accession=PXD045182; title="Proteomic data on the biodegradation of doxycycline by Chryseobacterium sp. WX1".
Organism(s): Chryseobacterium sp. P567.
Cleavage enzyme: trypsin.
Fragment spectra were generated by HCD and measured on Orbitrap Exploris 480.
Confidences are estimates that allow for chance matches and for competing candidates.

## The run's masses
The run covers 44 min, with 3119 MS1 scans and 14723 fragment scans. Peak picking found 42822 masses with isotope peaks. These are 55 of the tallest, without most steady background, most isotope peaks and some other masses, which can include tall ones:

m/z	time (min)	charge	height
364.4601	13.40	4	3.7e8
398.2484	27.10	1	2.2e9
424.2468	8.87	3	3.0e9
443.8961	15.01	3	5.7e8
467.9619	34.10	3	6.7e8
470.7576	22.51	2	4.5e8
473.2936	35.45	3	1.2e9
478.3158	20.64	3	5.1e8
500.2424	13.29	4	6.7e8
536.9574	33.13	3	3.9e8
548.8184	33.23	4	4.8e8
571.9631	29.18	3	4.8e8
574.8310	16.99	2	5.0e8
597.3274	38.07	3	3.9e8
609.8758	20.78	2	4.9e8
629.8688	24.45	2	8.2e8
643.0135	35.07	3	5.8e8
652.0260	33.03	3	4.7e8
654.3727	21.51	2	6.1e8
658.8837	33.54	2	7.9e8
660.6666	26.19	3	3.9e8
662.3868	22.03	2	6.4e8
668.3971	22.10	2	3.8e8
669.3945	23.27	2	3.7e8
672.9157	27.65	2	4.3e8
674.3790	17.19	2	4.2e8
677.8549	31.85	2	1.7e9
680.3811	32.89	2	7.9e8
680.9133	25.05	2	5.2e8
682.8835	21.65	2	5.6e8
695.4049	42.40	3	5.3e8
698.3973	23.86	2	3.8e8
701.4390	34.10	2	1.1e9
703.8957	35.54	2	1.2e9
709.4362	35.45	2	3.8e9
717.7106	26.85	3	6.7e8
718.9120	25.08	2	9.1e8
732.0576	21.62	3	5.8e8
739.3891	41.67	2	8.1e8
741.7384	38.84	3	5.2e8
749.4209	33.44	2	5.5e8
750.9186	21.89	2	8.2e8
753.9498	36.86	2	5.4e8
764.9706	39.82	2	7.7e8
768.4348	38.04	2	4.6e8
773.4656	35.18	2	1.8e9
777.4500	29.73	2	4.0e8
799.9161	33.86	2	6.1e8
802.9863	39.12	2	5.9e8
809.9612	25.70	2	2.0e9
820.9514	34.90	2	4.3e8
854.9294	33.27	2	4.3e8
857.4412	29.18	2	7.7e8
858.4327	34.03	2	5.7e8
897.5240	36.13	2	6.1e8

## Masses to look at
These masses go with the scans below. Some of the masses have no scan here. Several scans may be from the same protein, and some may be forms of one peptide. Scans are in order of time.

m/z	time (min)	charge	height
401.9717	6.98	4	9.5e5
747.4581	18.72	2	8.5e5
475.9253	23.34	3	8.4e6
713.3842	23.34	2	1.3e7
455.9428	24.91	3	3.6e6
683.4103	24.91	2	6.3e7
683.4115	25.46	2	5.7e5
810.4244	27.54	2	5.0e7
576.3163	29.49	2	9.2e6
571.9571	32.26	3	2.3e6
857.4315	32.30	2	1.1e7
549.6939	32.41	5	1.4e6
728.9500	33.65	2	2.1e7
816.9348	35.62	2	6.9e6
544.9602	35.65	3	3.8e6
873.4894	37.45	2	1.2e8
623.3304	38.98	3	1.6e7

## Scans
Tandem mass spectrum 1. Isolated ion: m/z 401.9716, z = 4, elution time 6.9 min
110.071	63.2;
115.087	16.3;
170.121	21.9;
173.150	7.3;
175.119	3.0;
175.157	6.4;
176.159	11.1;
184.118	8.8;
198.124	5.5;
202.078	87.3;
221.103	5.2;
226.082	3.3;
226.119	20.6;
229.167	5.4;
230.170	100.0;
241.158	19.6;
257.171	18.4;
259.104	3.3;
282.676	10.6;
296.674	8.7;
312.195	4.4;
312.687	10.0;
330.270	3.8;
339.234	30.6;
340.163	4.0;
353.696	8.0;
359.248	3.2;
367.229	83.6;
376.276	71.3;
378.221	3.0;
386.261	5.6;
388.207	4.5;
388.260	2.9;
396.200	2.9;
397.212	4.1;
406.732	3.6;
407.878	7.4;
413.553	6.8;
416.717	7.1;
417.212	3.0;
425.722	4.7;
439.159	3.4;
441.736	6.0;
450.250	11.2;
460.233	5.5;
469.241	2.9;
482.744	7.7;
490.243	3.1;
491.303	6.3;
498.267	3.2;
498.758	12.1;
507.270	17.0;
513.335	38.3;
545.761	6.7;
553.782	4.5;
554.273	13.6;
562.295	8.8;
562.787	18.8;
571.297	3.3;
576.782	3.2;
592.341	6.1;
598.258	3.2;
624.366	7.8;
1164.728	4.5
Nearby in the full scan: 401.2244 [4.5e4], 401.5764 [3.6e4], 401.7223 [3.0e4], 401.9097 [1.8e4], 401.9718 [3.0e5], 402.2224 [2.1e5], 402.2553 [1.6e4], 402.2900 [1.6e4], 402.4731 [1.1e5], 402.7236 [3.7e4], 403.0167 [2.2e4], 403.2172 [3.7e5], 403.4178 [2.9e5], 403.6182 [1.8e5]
Ions assigned:
| m/z | ion |
|---|---|
| 376.276 | y1 |
| 513.335 | y2 |
| 257.171 | y2^2+ |
| 378.221 | y4^2+ |
| 406.732 | y5^2+ |
| 450.250 | y6^2+ |
| 507.270 | y7^2+ |
| 571.297 | y8^2+ |
| 413.553 | y9^3+ |
| 367.229 | b1 |
| 184.118 | b1^2+ |
| 592.341 | b3 |
| 296.674 | b3^2+ |
| 353.696 | b4^2+ |
| 397.212 | b5^2+ |
| 425.722 | b6^2+ |
| 482.744 | b7^2+ |
| 359.248 | y1-17 |
| 624.366 | y3-17 |
| 312.687 | y3-17^2+ |
| 441.736 | y6-17^2+ |
| 498.267 | y7-18^2+ |
| 498.758 | y7-17^2+ |
| 562.295 | y8-18^2+ |
| 562.787 | y8-17^2+ |
| 388.207 | b5-18^2+ |
| 416.717 | b6-18^2+ |
| 417.212 | b6-17^2+ |
| 339.234 | a1 |
| 198.124 | PQ-28 internal |
| 226.119 | PQ internal |
| 259.104 | NSG internal |
| 340.163 | PQN internal |
| 598.258 | PQNSGN internal |
| 110.071 | Imm-H |
| 230.170 | cleaved tag |
Top candidate: [TMT6plex]-HPQNSGNQHK[TMT6plex]
Assignment confidence: 0.99
Source protein: Transcription termination factor Rho (rho, A0A0N1KSG1, Chryseobacterium indologenes)

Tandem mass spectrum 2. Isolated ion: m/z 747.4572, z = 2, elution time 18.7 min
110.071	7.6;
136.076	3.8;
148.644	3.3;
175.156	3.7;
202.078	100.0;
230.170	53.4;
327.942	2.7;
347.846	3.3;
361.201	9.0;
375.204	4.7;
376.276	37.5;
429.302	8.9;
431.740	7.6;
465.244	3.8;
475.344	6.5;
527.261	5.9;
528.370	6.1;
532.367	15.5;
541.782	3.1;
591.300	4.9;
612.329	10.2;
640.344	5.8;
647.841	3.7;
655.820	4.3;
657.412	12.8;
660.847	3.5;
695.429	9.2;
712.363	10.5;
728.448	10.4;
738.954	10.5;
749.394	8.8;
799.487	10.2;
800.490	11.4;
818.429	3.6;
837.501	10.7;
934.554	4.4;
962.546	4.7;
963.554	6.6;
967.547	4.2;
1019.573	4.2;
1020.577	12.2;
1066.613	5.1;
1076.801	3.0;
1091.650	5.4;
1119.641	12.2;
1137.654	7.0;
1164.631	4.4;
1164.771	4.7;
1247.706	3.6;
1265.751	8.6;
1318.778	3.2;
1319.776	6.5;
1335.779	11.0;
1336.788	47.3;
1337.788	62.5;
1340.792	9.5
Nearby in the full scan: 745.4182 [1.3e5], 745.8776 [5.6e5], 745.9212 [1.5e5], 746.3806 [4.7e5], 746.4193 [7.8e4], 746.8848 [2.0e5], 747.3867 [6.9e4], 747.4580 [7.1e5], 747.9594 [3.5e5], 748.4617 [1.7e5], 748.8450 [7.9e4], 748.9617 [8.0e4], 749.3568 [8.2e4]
Ions assigned:
| m/z | ion |
|---|---|
| 376.276 | y1 |
| 475.344 | y2 |
| 532.367 | y3 |
| 695.429 | y4 |
| 837.501 | y6 |
| 429.302 | b2 |
| 528.370 | b3 |
| 657.412 | b4 |
| 728.448 | b5 |
| 799.487 | b6 |
| 962.546 | b7 |
| 1019.573 | b8 |
| 934.554 | a7 |
| 136.076 | Imm-Y |
| 230.170 | cleaved tag |
Top candidate: [TMT6plex]-KAVEAAYGVK[TMT6plex]
Assignment confidence: 0.55
Other candidates: K[TMT6plex]AVEAAYGVK[TMT6plex] (0.45)
These differ only in where the modification sits.
Source protein: Large ribosomal subunit protein uL23 (rplW, A0A1Z3W7F4, Chryseobacterium indologenes)

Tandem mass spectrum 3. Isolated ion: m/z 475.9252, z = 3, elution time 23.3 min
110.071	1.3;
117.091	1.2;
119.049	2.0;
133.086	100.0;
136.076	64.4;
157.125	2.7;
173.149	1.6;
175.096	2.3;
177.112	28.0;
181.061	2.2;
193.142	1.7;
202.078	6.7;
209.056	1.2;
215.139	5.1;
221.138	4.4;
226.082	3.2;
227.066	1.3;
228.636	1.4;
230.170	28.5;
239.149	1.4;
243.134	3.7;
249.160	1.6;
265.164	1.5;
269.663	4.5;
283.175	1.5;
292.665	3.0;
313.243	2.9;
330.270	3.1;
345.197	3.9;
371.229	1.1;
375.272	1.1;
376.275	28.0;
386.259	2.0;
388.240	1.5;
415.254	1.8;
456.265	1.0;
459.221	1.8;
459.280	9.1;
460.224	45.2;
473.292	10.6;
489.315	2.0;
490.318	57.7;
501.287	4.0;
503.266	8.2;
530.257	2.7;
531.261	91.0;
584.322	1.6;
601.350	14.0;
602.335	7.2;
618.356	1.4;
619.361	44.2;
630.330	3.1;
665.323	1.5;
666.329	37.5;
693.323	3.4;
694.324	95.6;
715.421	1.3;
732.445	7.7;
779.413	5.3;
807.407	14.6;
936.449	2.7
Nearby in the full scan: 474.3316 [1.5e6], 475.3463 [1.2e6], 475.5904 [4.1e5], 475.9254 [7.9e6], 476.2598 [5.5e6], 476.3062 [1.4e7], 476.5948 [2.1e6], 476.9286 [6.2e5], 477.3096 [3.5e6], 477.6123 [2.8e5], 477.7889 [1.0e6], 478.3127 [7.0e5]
Ions assigned:
| m/z | ion |
|---|---|
| 376.275 | y1 |
| 490.318 | y2 |
| 619.361 | y3 |
| 732.445 | y4 |
| 345.197 | b1 |
| 460.224 | b2 |
| 531.261 | b3 |
| 694.324 | b4 |
| 807.407 | b5 |
| 936.449 | b6 |
| 473.292 | y2-17 |
| 601.350 | y3-18 |
| 602.335 | y3-17 |
| 715.421 | y4-17 |
| 503.266 | a3 |
| 666.329 | a4 |
| 779.413 | a5 |
| 215.139 | LE-28 internal |
| 243.134 | LE internal |
| 136.076 | Imm-Y |
| 230.170 | cleaved tag |
Top candidate: [TMT6plex]-DDAYLENK[TMT6plex]
Assignment confidence: 0.99
Source protein: IucA/IucC family siderophore biosynthesis protein (EU348_10535, A0A411DMM2, Chryseobacterium indologenes)

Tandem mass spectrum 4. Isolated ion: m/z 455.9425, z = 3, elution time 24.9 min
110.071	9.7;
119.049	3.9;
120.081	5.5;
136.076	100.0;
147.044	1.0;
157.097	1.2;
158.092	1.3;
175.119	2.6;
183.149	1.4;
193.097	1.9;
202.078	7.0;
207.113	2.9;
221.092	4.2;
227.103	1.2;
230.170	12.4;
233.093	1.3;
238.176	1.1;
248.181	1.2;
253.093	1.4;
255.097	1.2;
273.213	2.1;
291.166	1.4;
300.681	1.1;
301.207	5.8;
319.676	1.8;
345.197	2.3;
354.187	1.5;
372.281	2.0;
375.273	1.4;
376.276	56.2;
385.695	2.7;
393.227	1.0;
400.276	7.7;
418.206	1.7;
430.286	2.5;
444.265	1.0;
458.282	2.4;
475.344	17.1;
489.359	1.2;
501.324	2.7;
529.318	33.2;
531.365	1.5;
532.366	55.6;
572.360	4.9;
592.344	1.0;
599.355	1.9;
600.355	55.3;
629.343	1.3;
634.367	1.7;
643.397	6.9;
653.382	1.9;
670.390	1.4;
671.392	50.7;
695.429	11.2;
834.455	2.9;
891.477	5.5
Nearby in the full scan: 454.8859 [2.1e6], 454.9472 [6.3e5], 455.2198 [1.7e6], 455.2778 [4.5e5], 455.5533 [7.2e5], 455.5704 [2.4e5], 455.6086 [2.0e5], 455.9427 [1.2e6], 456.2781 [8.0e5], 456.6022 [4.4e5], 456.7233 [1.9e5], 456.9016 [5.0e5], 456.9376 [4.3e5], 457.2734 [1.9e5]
Ions assigned:
| m/z | ion |
|---|---|
| 376.276 | y1 |
| 475.344 | y2 |
| 238.176 | y2^2+ |
| 532.366 | y3 |
| 695.429 | y4 |
| 301.207 | b1 |
| 400.276 | b2 |
| 529.318 | b3 |
| 600.355 | b4 |
| 671.392 | b5 |
| 834.455 | b6 |
| 891.477 | b7 |
| 653.382 | b5-18 |
| 273.213 | a1 |
| 372.281 | a2 |
| 501.324 | a3 |
| 572.360 | a4 |
| 643.397 | a5 |
| 157.097 | GV internal |
| 193.097 | YG-28 internal |
| 221.092 | YG internal |
| 136.076 | Imm-Y |
| 230.170 | cleaved tag |
Top candidate: [TMT6plex]-AVEAAYGVK[TMT6plex]
Assignment confidence: 0.99
Source protein: Large ribosomal subunit protein uL23 (rplW, A0A1Z3W7F4, Chryseobacterium indologenes)

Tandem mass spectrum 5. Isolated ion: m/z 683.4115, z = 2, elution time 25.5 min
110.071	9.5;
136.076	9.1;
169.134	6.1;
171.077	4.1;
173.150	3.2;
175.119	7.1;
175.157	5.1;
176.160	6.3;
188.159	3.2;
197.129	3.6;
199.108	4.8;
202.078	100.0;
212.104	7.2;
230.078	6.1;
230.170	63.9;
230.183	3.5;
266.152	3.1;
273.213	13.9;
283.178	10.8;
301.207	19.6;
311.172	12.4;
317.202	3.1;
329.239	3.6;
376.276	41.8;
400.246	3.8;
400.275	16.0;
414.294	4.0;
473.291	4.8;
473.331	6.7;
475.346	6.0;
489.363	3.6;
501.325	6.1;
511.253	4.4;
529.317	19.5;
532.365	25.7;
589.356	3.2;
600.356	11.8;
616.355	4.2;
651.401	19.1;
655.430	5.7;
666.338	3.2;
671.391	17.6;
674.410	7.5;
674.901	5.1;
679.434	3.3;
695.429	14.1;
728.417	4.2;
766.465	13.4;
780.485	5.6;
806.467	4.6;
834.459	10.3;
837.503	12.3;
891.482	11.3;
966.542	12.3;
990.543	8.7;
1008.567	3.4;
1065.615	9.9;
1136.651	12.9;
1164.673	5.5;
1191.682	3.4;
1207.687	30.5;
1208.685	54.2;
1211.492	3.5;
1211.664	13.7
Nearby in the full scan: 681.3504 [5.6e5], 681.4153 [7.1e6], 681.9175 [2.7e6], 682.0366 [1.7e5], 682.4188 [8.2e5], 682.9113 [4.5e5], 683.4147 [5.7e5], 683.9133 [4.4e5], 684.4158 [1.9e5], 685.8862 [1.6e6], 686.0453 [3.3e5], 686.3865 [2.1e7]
Same neutral mass as scan 4, at another charge. Shared peaks include scan 4's b4, b5, b6, b7, y1, y2, y3 and y4.
Ions assigned:
| m/z | ion |
|---|---|
| 376.276 | y1 |
| 475.346 | y2 |
| 532.365 | y3 |
| 695.429 | y4 |
| 766.465 | y5 |
| 837.503 | y6 |
| 966.542 | y7 |
| 1065.615 | y8 |
| 301.207 | b1 |
| 400.275 | b2 |
| 529.317 | b3 |
| 600.356 | b4 |
| 671.391 | b5 |
| 834.459 | b6 |
| 891.482 | b7 |
| 990.543 | b8 |
| 273.213 | a1 |
| 501.325 | a3 |
| 674.410 | prec-18^2+ |
| 674.901 | prec-17^2+ |
| 136.076 | Imm-Y |
| 230.170 | cleaved tag |
Top candidate: [TMT6plex]-AVEAAYGVK[TMT6plex]
Assignment confidence: 0.99
Source protein: Large ribosomal subunit protein uL23 (rplW, A0A1Z3W7F4, Chryseobacterium indologenes)

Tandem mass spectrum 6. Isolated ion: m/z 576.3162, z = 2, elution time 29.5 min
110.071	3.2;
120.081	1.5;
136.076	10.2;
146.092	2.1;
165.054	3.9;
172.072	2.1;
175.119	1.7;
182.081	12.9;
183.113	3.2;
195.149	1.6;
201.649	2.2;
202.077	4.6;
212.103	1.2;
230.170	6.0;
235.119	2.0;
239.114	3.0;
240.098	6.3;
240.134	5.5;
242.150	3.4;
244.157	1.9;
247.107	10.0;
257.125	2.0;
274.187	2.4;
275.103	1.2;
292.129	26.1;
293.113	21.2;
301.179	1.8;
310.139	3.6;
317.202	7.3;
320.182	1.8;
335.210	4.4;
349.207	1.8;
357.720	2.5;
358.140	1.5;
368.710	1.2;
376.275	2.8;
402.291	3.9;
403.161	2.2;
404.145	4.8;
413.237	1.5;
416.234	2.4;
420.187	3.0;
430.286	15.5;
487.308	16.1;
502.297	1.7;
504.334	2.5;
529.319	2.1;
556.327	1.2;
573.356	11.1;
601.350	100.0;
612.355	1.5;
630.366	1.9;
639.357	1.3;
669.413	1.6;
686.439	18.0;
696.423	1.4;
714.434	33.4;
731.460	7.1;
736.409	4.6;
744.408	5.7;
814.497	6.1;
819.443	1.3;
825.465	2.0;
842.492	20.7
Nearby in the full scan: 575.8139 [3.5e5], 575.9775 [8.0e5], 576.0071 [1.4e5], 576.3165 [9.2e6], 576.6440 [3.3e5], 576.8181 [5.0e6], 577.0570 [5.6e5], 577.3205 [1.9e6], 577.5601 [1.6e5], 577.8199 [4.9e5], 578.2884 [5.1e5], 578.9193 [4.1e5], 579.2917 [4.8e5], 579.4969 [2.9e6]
Ions assigned:
| m/z | ion |
|---|---|
| 182.081 | y1 |
| 310.139 | y2 |
| 317.202 | b1 |
| 430.286 | b2 |
| 487.308 | b3 |
| 601.350 | b4 |
| 714.434 | b5 |
| 842.492 | b6 |
| 292.129 | y2-18 |
| 293.113 | y2-17 |
| 420.187 | y3-18 |
| 696.423 | b5-18 |
| 825.465 | b6-17 |
| 402.291 | a2 |
| 573.356 | a4 |
| 686.439 | a5 |
| 814.497 | a6 |
| 172.072 | GN internal |
| 242.150 | LQ internal |
| 257.125 | QQ internal |
| 136.076 | Imm-Y |
| 230.170 | cleaved tag |
Top candidate: [TMT6plex]-SIGNLQQY
Assignment confidence: 0.99
Source protein: Type VI secretion system baseplate subunit TssK (EU348_11190, A0A411DMX4, Chryseobacterium indologenes)

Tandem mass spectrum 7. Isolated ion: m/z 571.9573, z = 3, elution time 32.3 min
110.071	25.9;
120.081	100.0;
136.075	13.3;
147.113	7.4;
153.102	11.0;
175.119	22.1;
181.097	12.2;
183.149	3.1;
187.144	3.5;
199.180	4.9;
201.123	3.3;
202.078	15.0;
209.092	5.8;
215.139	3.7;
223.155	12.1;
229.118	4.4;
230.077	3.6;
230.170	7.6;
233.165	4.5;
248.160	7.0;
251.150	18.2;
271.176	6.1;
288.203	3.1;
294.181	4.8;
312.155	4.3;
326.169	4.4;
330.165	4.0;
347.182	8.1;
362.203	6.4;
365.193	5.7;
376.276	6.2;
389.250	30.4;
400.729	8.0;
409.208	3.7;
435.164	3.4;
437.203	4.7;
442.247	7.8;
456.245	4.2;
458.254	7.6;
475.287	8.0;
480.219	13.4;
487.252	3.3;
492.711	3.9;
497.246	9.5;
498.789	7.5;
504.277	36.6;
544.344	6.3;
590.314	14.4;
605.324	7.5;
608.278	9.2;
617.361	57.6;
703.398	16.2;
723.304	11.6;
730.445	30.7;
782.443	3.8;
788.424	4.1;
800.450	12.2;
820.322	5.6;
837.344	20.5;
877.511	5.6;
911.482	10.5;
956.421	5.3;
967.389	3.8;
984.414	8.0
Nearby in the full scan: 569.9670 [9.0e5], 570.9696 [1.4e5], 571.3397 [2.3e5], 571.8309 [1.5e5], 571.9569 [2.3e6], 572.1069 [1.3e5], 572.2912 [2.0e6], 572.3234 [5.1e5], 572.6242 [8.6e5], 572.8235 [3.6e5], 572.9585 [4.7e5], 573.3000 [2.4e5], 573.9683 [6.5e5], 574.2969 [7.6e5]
Ions assigned:
| m/z | ion |
|---|---|
| 175.119 | y1 |
| 288.203 | y2 |
| 389.250 | y3 |
| 504.277 | y4 |
| 617.361 | y5 |
| 730.445 | y6 |
| 877.511 | y7 |
| 251.150 | b2 |
| 365.193 | b3 |
| 480.219 | b4 |
| 608.278 | b5 |
| 723.304 | b6 |
| 837.344 | b7 |
| 984.414 | b8 |
| 492.711 | b8^2+ |
| 271.176 | y2-17 |
| 487.252 | y4-17 |
| 347.182 | b3-18 |
| 820.322 | b7-17 |
| 967.389 | b8-17 |
| 223.155 | a2 |
| 956.421 | a8 |
| 187.144 | TI-28 internal |
| 201.123 | ID-28 internal |
| 215.139 | TI internal |
| 229.118 | ID internal |
| 230.077 | ND internal |
| 312.155 | IDT-18 internal |
| 330.165 | IDT internal |
| 110.071 | Imm-H |
| 120.081 | Imm-F |
Top candidate: HLNDQDNFLIDTIR
Assignment confidence: 0.99
Source protein: Type VI secretion system baseplate subunit TssK (EU348_11190, A0A411DMX4, Chryseobacterium indologenes)

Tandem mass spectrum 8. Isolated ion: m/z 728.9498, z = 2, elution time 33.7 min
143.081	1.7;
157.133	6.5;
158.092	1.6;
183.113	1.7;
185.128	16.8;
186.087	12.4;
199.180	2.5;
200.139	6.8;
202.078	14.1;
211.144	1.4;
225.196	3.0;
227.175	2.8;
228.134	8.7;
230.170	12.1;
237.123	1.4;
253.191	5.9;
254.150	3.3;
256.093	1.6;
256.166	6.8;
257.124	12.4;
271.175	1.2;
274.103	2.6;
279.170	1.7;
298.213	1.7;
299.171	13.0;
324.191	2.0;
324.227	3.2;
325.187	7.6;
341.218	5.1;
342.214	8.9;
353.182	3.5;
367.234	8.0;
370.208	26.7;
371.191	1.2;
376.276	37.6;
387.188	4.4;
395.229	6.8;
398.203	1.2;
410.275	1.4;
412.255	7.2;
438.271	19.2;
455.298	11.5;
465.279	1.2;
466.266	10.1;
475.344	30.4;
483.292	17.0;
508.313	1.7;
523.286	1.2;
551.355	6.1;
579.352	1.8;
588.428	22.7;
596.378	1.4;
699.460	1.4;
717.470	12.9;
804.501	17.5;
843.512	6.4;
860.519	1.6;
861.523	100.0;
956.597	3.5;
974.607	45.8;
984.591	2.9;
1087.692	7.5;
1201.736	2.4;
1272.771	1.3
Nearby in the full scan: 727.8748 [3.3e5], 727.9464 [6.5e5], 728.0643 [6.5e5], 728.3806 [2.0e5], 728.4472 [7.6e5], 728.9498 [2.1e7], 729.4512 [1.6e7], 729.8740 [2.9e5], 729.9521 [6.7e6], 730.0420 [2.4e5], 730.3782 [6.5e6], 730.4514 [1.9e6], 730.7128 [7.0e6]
Ions assigned:
| m/z | ion |
|---|---|
| 376.276 | y1 |
| 475.344 | y2 |
| 588.428 | y3 |
| 717.470 | y4 |
| 804.501 | y5 |
| 861.523 | y6 |
| 974.607 | y7 |
| 1087.692 | y8 |
| 1201.736 | y9 |
| 1272.771 | y10 |
| 185.128 | b2 |
| 256.166 | b3 |
| 370.208 | b4 |
| 483.292 | b5 |
| 596.378 | b6 |
| 699.460 | y4-18 |
| 843.512 | y6-18 |
| 956.597 | y7-18 |
| 353.182 | b4-17 |
| 465.279 | b5-18 |
| 466.266 | b5-17 |
| 579.352 | b6-17 |
| 157.133 | a2 |
| 342.214 | a4 |
| 455.298 | a5 |
| 143.081 | AA internal |
| 158.092 | AN-28 internal |
| 186.087 | AN internal |
| 199.180 | LI-28 internal |
| 200.139 | NL-28 internal |
| 227.175 | LI internal |
| 228.134 | NL internal |
| 256.093 | GSE-18 internal |
| 257.124 | AAN internal |
| 274.103 | GSE internal |
| 299.171 | ANL internal |
| 341.218 | NLI internal |
| 387.188 | IGSE internal |
| 412.255 | ANLI internal |
| 230.170 | cleaved tag |
Top candidate: LAANLIGSEIVK[TMT6plex]
Assignment confidence: 0.99
Source protein: Aminotransferase class I/II-fold pyridoxal phosphate-dependent enzyme (EU348_11375, A0A411DN26, Chryseobacterium indologenes)

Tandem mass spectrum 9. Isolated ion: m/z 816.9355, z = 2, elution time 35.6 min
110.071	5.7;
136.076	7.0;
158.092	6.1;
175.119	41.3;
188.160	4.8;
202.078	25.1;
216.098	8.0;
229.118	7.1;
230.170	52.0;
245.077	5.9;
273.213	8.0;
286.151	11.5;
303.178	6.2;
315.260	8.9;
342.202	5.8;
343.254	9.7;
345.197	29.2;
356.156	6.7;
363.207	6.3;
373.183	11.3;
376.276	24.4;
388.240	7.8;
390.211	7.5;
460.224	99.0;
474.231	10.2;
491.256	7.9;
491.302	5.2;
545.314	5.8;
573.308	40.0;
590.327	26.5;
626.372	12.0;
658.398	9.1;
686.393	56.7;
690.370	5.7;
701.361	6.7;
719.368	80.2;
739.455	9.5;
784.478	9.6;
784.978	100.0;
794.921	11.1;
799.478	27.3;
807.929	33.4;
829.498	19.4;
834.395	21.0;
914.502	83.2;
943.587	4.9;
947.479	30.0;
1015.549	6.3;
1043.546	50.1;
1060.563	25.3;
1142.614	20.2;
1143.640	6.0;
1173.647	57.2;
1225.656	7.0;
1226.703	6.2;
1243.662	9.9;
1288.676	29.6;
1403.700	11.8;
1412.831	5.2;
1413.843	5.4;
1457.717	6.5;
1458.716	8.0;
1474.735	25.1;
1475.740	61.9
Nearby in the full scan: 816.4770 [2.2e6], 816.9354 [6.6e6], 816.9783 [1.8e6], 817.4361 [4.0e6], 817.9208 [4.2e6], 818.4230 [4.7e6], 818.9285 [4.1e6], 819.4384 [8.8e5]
Ions assigned:
| m/z | ion |
|---|---|
| 175.119 | y1 |
| 303.178 | y2 |
| 390.211 | y3 |
| 491.256 | y4 |
| 590.327 | y5 |
| 719.368 | y6 |
| 834.395 | y7 |
| 947.479 | y8 |
| 1060.563 | y9 |
| 1173.647 | y10 |
| 1288.676 | y11 |
| 345.197 | b1 |
| 460.224 | b2 |
| 573.308 | b3 |
| 686.393 | b4 |
| 799.478 | b5 |
| 914.502 | b6 |
| 1043.546 | b7 |
| 1142.614 | b8 |
| 1243.662 | b9 |
| 158.092 | y1-17 |
| 286.151 | y2-17 |
| 373.183 | y3-17 |
| 474.231 | y4-17 |
| 701.361 | y6-18 |
| 1225.656 | b9-18 |
| 545.314 | a3 |
| 658.398 | a4 |
| 1015.549 | a7 |
| 807.929 | prec-18^2+ |
| 216.098 | SQ internal |
| 229.118 | DL internal |
| 245.077 | DE internal |
| 342.202 | DLL internal |
| 230.170 | cleaved tag |
Top candidate: [TMT6plex]-DDLLLDEVTSQR
Assignment confidence: 0.99
Source protein: Transcription termination factor Rho (rho, A0A0N1KSG1, Chryseobacterium indologenes)

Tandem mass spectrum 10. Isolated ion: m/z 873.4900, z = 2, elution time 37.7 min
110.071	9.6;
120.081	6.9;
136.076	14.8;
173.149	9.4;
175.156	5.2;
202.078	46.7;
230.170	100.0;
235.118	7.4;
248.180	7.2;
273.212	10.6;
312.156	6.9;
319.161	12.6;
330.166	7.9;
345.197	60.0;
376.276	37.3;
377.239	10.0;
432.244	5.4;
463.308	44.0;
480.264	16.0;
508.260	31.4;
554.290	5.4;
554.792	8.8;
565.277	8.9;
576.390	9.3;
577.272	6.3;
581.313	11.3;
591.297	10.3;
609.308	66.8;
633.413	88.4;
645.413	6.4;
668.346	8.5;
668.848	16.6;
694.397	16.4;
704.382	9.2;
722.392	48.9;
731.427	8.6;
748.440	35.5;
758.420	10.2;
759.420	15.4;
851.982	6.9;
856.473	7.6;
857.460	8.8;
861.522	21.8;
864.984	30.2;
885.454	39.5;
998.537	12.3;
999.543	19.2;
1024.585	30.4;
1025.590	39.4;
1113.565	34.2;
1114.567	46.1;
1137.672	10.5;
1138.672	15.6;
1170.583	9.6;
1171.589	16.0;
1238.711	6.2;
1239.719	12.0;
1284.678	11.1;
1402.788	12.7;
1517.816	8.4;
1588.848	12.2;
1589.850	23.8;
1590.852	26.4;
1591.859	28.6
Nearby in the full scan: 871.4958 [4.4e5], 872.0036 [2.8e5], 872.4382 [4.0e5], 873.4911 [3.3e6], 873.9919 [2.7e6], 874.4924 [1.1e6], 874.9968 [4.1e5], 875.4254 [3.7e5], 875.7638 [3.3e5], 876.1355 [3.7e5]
Ions assigned:
| m/z | ion |
|---|---|
| 376.276 | y1 |
| 463.308 | y2 |
| 576.390 | y3 |
| 633.413 | y4 |
| 748.440 | y5 |
| 861.522 | y6 |
| 1024.585 | y7 |
| 1137.672 | y8 |
| 1238.711 | y9 |
| 345.197 | b1 |
| 508.260 | b2 |
| 609.308 | b3 |
| 722.392 | b4 |
| 885.454 | b5 |
| 998.537 | b6 |
| 1113.565 | b7 |
| 1170.583 | b8 |
| 591.297 | b3-18 |
| 704.382 | b4-18 |
| 480.264 | a2 |
| 581.313 | a3 |
| 694.397 | a4 |
| 857.460 | a5 |
| 864.984 | prec-17^2+ |
| 136.076 | Imm-Y |
| 230.170 | cleaved tag |
| 1114.567 | b7 M+1 |
Top candidate: [TMT6plex]-DYTIYIDGISK[TMT6plex]
Assignment confidence: 0.99
Source protein: Aminotransferase class I/II-fold pyridoxal phosphate-dependent enzyme (EU348_11375, A0A411DN26, Chryseobacterium indologenes)

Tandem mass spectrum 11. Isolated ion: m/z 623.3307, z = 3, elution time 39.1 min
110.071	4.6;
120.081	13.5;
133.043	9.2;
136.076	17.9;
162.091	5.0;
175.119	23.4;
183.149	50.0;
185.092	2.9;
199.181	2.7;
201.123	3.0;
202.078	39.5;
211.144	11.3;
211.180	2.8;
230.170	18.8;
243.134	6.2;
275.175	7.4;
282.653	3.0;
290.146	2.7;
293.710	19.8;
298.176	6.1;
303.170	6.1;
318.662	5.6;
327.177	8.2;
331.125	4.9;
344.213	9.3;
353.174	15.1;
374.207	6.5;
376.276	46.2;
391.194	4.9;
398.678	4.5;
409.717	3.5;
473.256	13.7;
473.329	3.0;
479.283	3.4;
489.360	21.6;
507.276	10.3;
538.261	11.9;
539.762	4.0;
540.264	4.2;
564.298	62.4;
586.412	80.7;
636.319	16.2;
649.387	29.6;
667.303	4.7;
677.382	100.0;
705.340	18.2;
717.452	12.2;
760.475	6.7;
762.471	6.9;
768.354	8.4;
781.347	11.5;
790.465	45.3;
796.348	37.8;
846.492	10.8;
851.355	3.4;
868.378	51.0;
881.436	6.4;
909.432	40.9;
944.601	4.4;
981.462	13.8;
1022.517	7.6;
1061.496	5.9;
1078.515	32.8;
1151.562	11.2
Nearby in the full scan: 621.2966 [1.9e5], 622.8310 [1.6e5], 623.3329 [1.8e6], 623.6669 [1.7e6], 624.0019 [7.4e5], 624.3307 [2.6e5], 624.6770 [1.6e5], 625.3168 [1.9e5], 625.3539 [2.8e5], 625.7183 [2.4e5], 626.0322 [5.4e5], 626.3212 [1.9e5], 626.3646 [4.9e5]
Ions assigned:
| m/z | ion |
|---|---|
| 175.119 | y1 |
| 290.146 | y2 |
| 391.194 | y3 |
| 538.261 | y4 |
| 667.303 | y5 |
| 781.347 | y6 |
| 868.378 | y7 |
| 981.462 | y8 |
| 1078.515 | y9 |
| 539.762 | y9^2+ |
| 344.213 | b1 |
| 507.276 | b2 |
| 564.298 | b3 |
| 677.382 | b4 |
| 790.465 | b5 |
| 851.355 | y7-17 |
| 1061.496 | y9-17 |
| 479.283 | a2 |
| 649.387 | a4 |
| 762.471 | a5 |
| 183.149 | LP-28 internal |
| 201.123 | IS internal |
| 211.144 | LP internal |
| 298.176 | PIS internal |
| 331.125 | SNE internal |
| 120.081 | Imm-F |
| 136.076 | Imm-Y |
| 230.170 | cleaved tag |
| 540.264 | y9^2+ M+1 |
Top candidate: [TMT6plex]-NYGLLPISNEFTDR
Assignment confidence: 0.99
Source protein: Type VI secretion system baseplate subunit TssK (EU348_11190, A0A411DMX4, Chryseobacterium indologenes)

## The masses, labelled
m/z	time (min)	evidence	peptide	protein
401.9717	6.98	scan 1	[TMT6plex]-HPQNSGNQHK[TMT6plex]	rho
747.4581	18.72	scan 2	[TMT6plex]-KAVEAAYGVK[TMT6plex] (site uncertain)	rplW
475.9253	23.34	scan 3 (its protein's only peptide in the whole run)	[TMT6plex]-DDAYLENK[TMT6plex]	IucA/IucC family siderophore biosynthesis protein (A0A411DMM2) (rests on one peptide)
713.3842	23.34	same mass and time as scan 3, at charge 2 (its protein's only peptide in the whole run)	[TMT6plex]-DDAYLENK[TMT6plex]	IucA/IucC family siderophore biosynthesis protein (A0A411DMM2) (rests on one peptide)
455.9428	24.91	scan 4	[TMT6plex]-AVEAAYGVK[TMT6plex]	rplW
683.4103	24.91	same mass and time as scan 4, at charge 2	[TMT6plex]-AVEAAYGVK[TMT6plex]	rplW
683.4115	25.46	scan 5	[TMT6plex]-AVEAAYGVK[TMT6plex]	rplW
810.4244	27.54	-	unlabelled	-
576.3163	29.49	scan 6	[TMT6plex]-SIGNLQQY	Type VI secretion system baseplate subunit TssK (A0A411DMX4)
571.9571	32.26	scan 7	HLNDQDNFLIDTIR	Type VI secretion system baseplate subunit TssK (A0A411DMX4)
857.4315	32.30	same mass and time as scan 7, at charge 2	HLNDQDNFLIDTIR	Type VI secretion system baseplate subunit TssK (A0A411DMX4)
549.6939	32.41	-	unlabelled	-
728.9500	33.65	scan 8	LAANLIGSEIVK[TMT6plex]	Aminotransferase class I/II-fold pyridoxal phosphate-dependent enzyme (A0A411DN26)
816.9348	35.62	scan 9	[TMT6plex]-DDLLLDEVTSQR	rho
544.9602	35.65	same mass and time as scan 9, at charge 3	[TMT6plex]-DDLLLDEVTSQR	rho
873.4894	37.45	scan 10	[TMT6plex]-DYTIYIDGISK[TMT6plex]	Aminotransferase class I/II-fold pyridoxal phosphate-dependent enzyme (A0A411DN26)
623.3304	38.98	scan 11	[TMT6plex]-NYGLLPISNEFTDR	Type VI secretion system baseplate subunit TssK (A0A411DMX4)

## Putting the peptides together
- Scans 1 and 9: 2 peptides of Transcription termination factor Rho (rho, A0A0N1KSG1, Chryseobacterium indologenes). These scans cover residues 195-204 and 555-566 of its 605 residues.
- Scans 2, 4 and 5: 2 peptides of Large ribosomal subunit protein uL23 (rplW, A0A1Z3W7F4, Chryseobacterium indologenes). These scans cover residues 38-47 of its 96 residues.
- Scans 6, 7 and 11: 3 peptides of Type VI secretion system baseplate subunit TssK (EU348_11190, A0A411DMX4, Chryseobacterium indologenes). These scans cover residues 22-35, 46-59 and 208-215 of its 379 residues.
- Scans 8 and 10: 2 peptides of Aminotransferase class I/II-fold pyridoxal phosphate-dependent enzyme (EU348_11375, A0A411DN26, Chryseobacterium indologenes). These scans cover residues 6-17 and 236-246 of its 417 residues.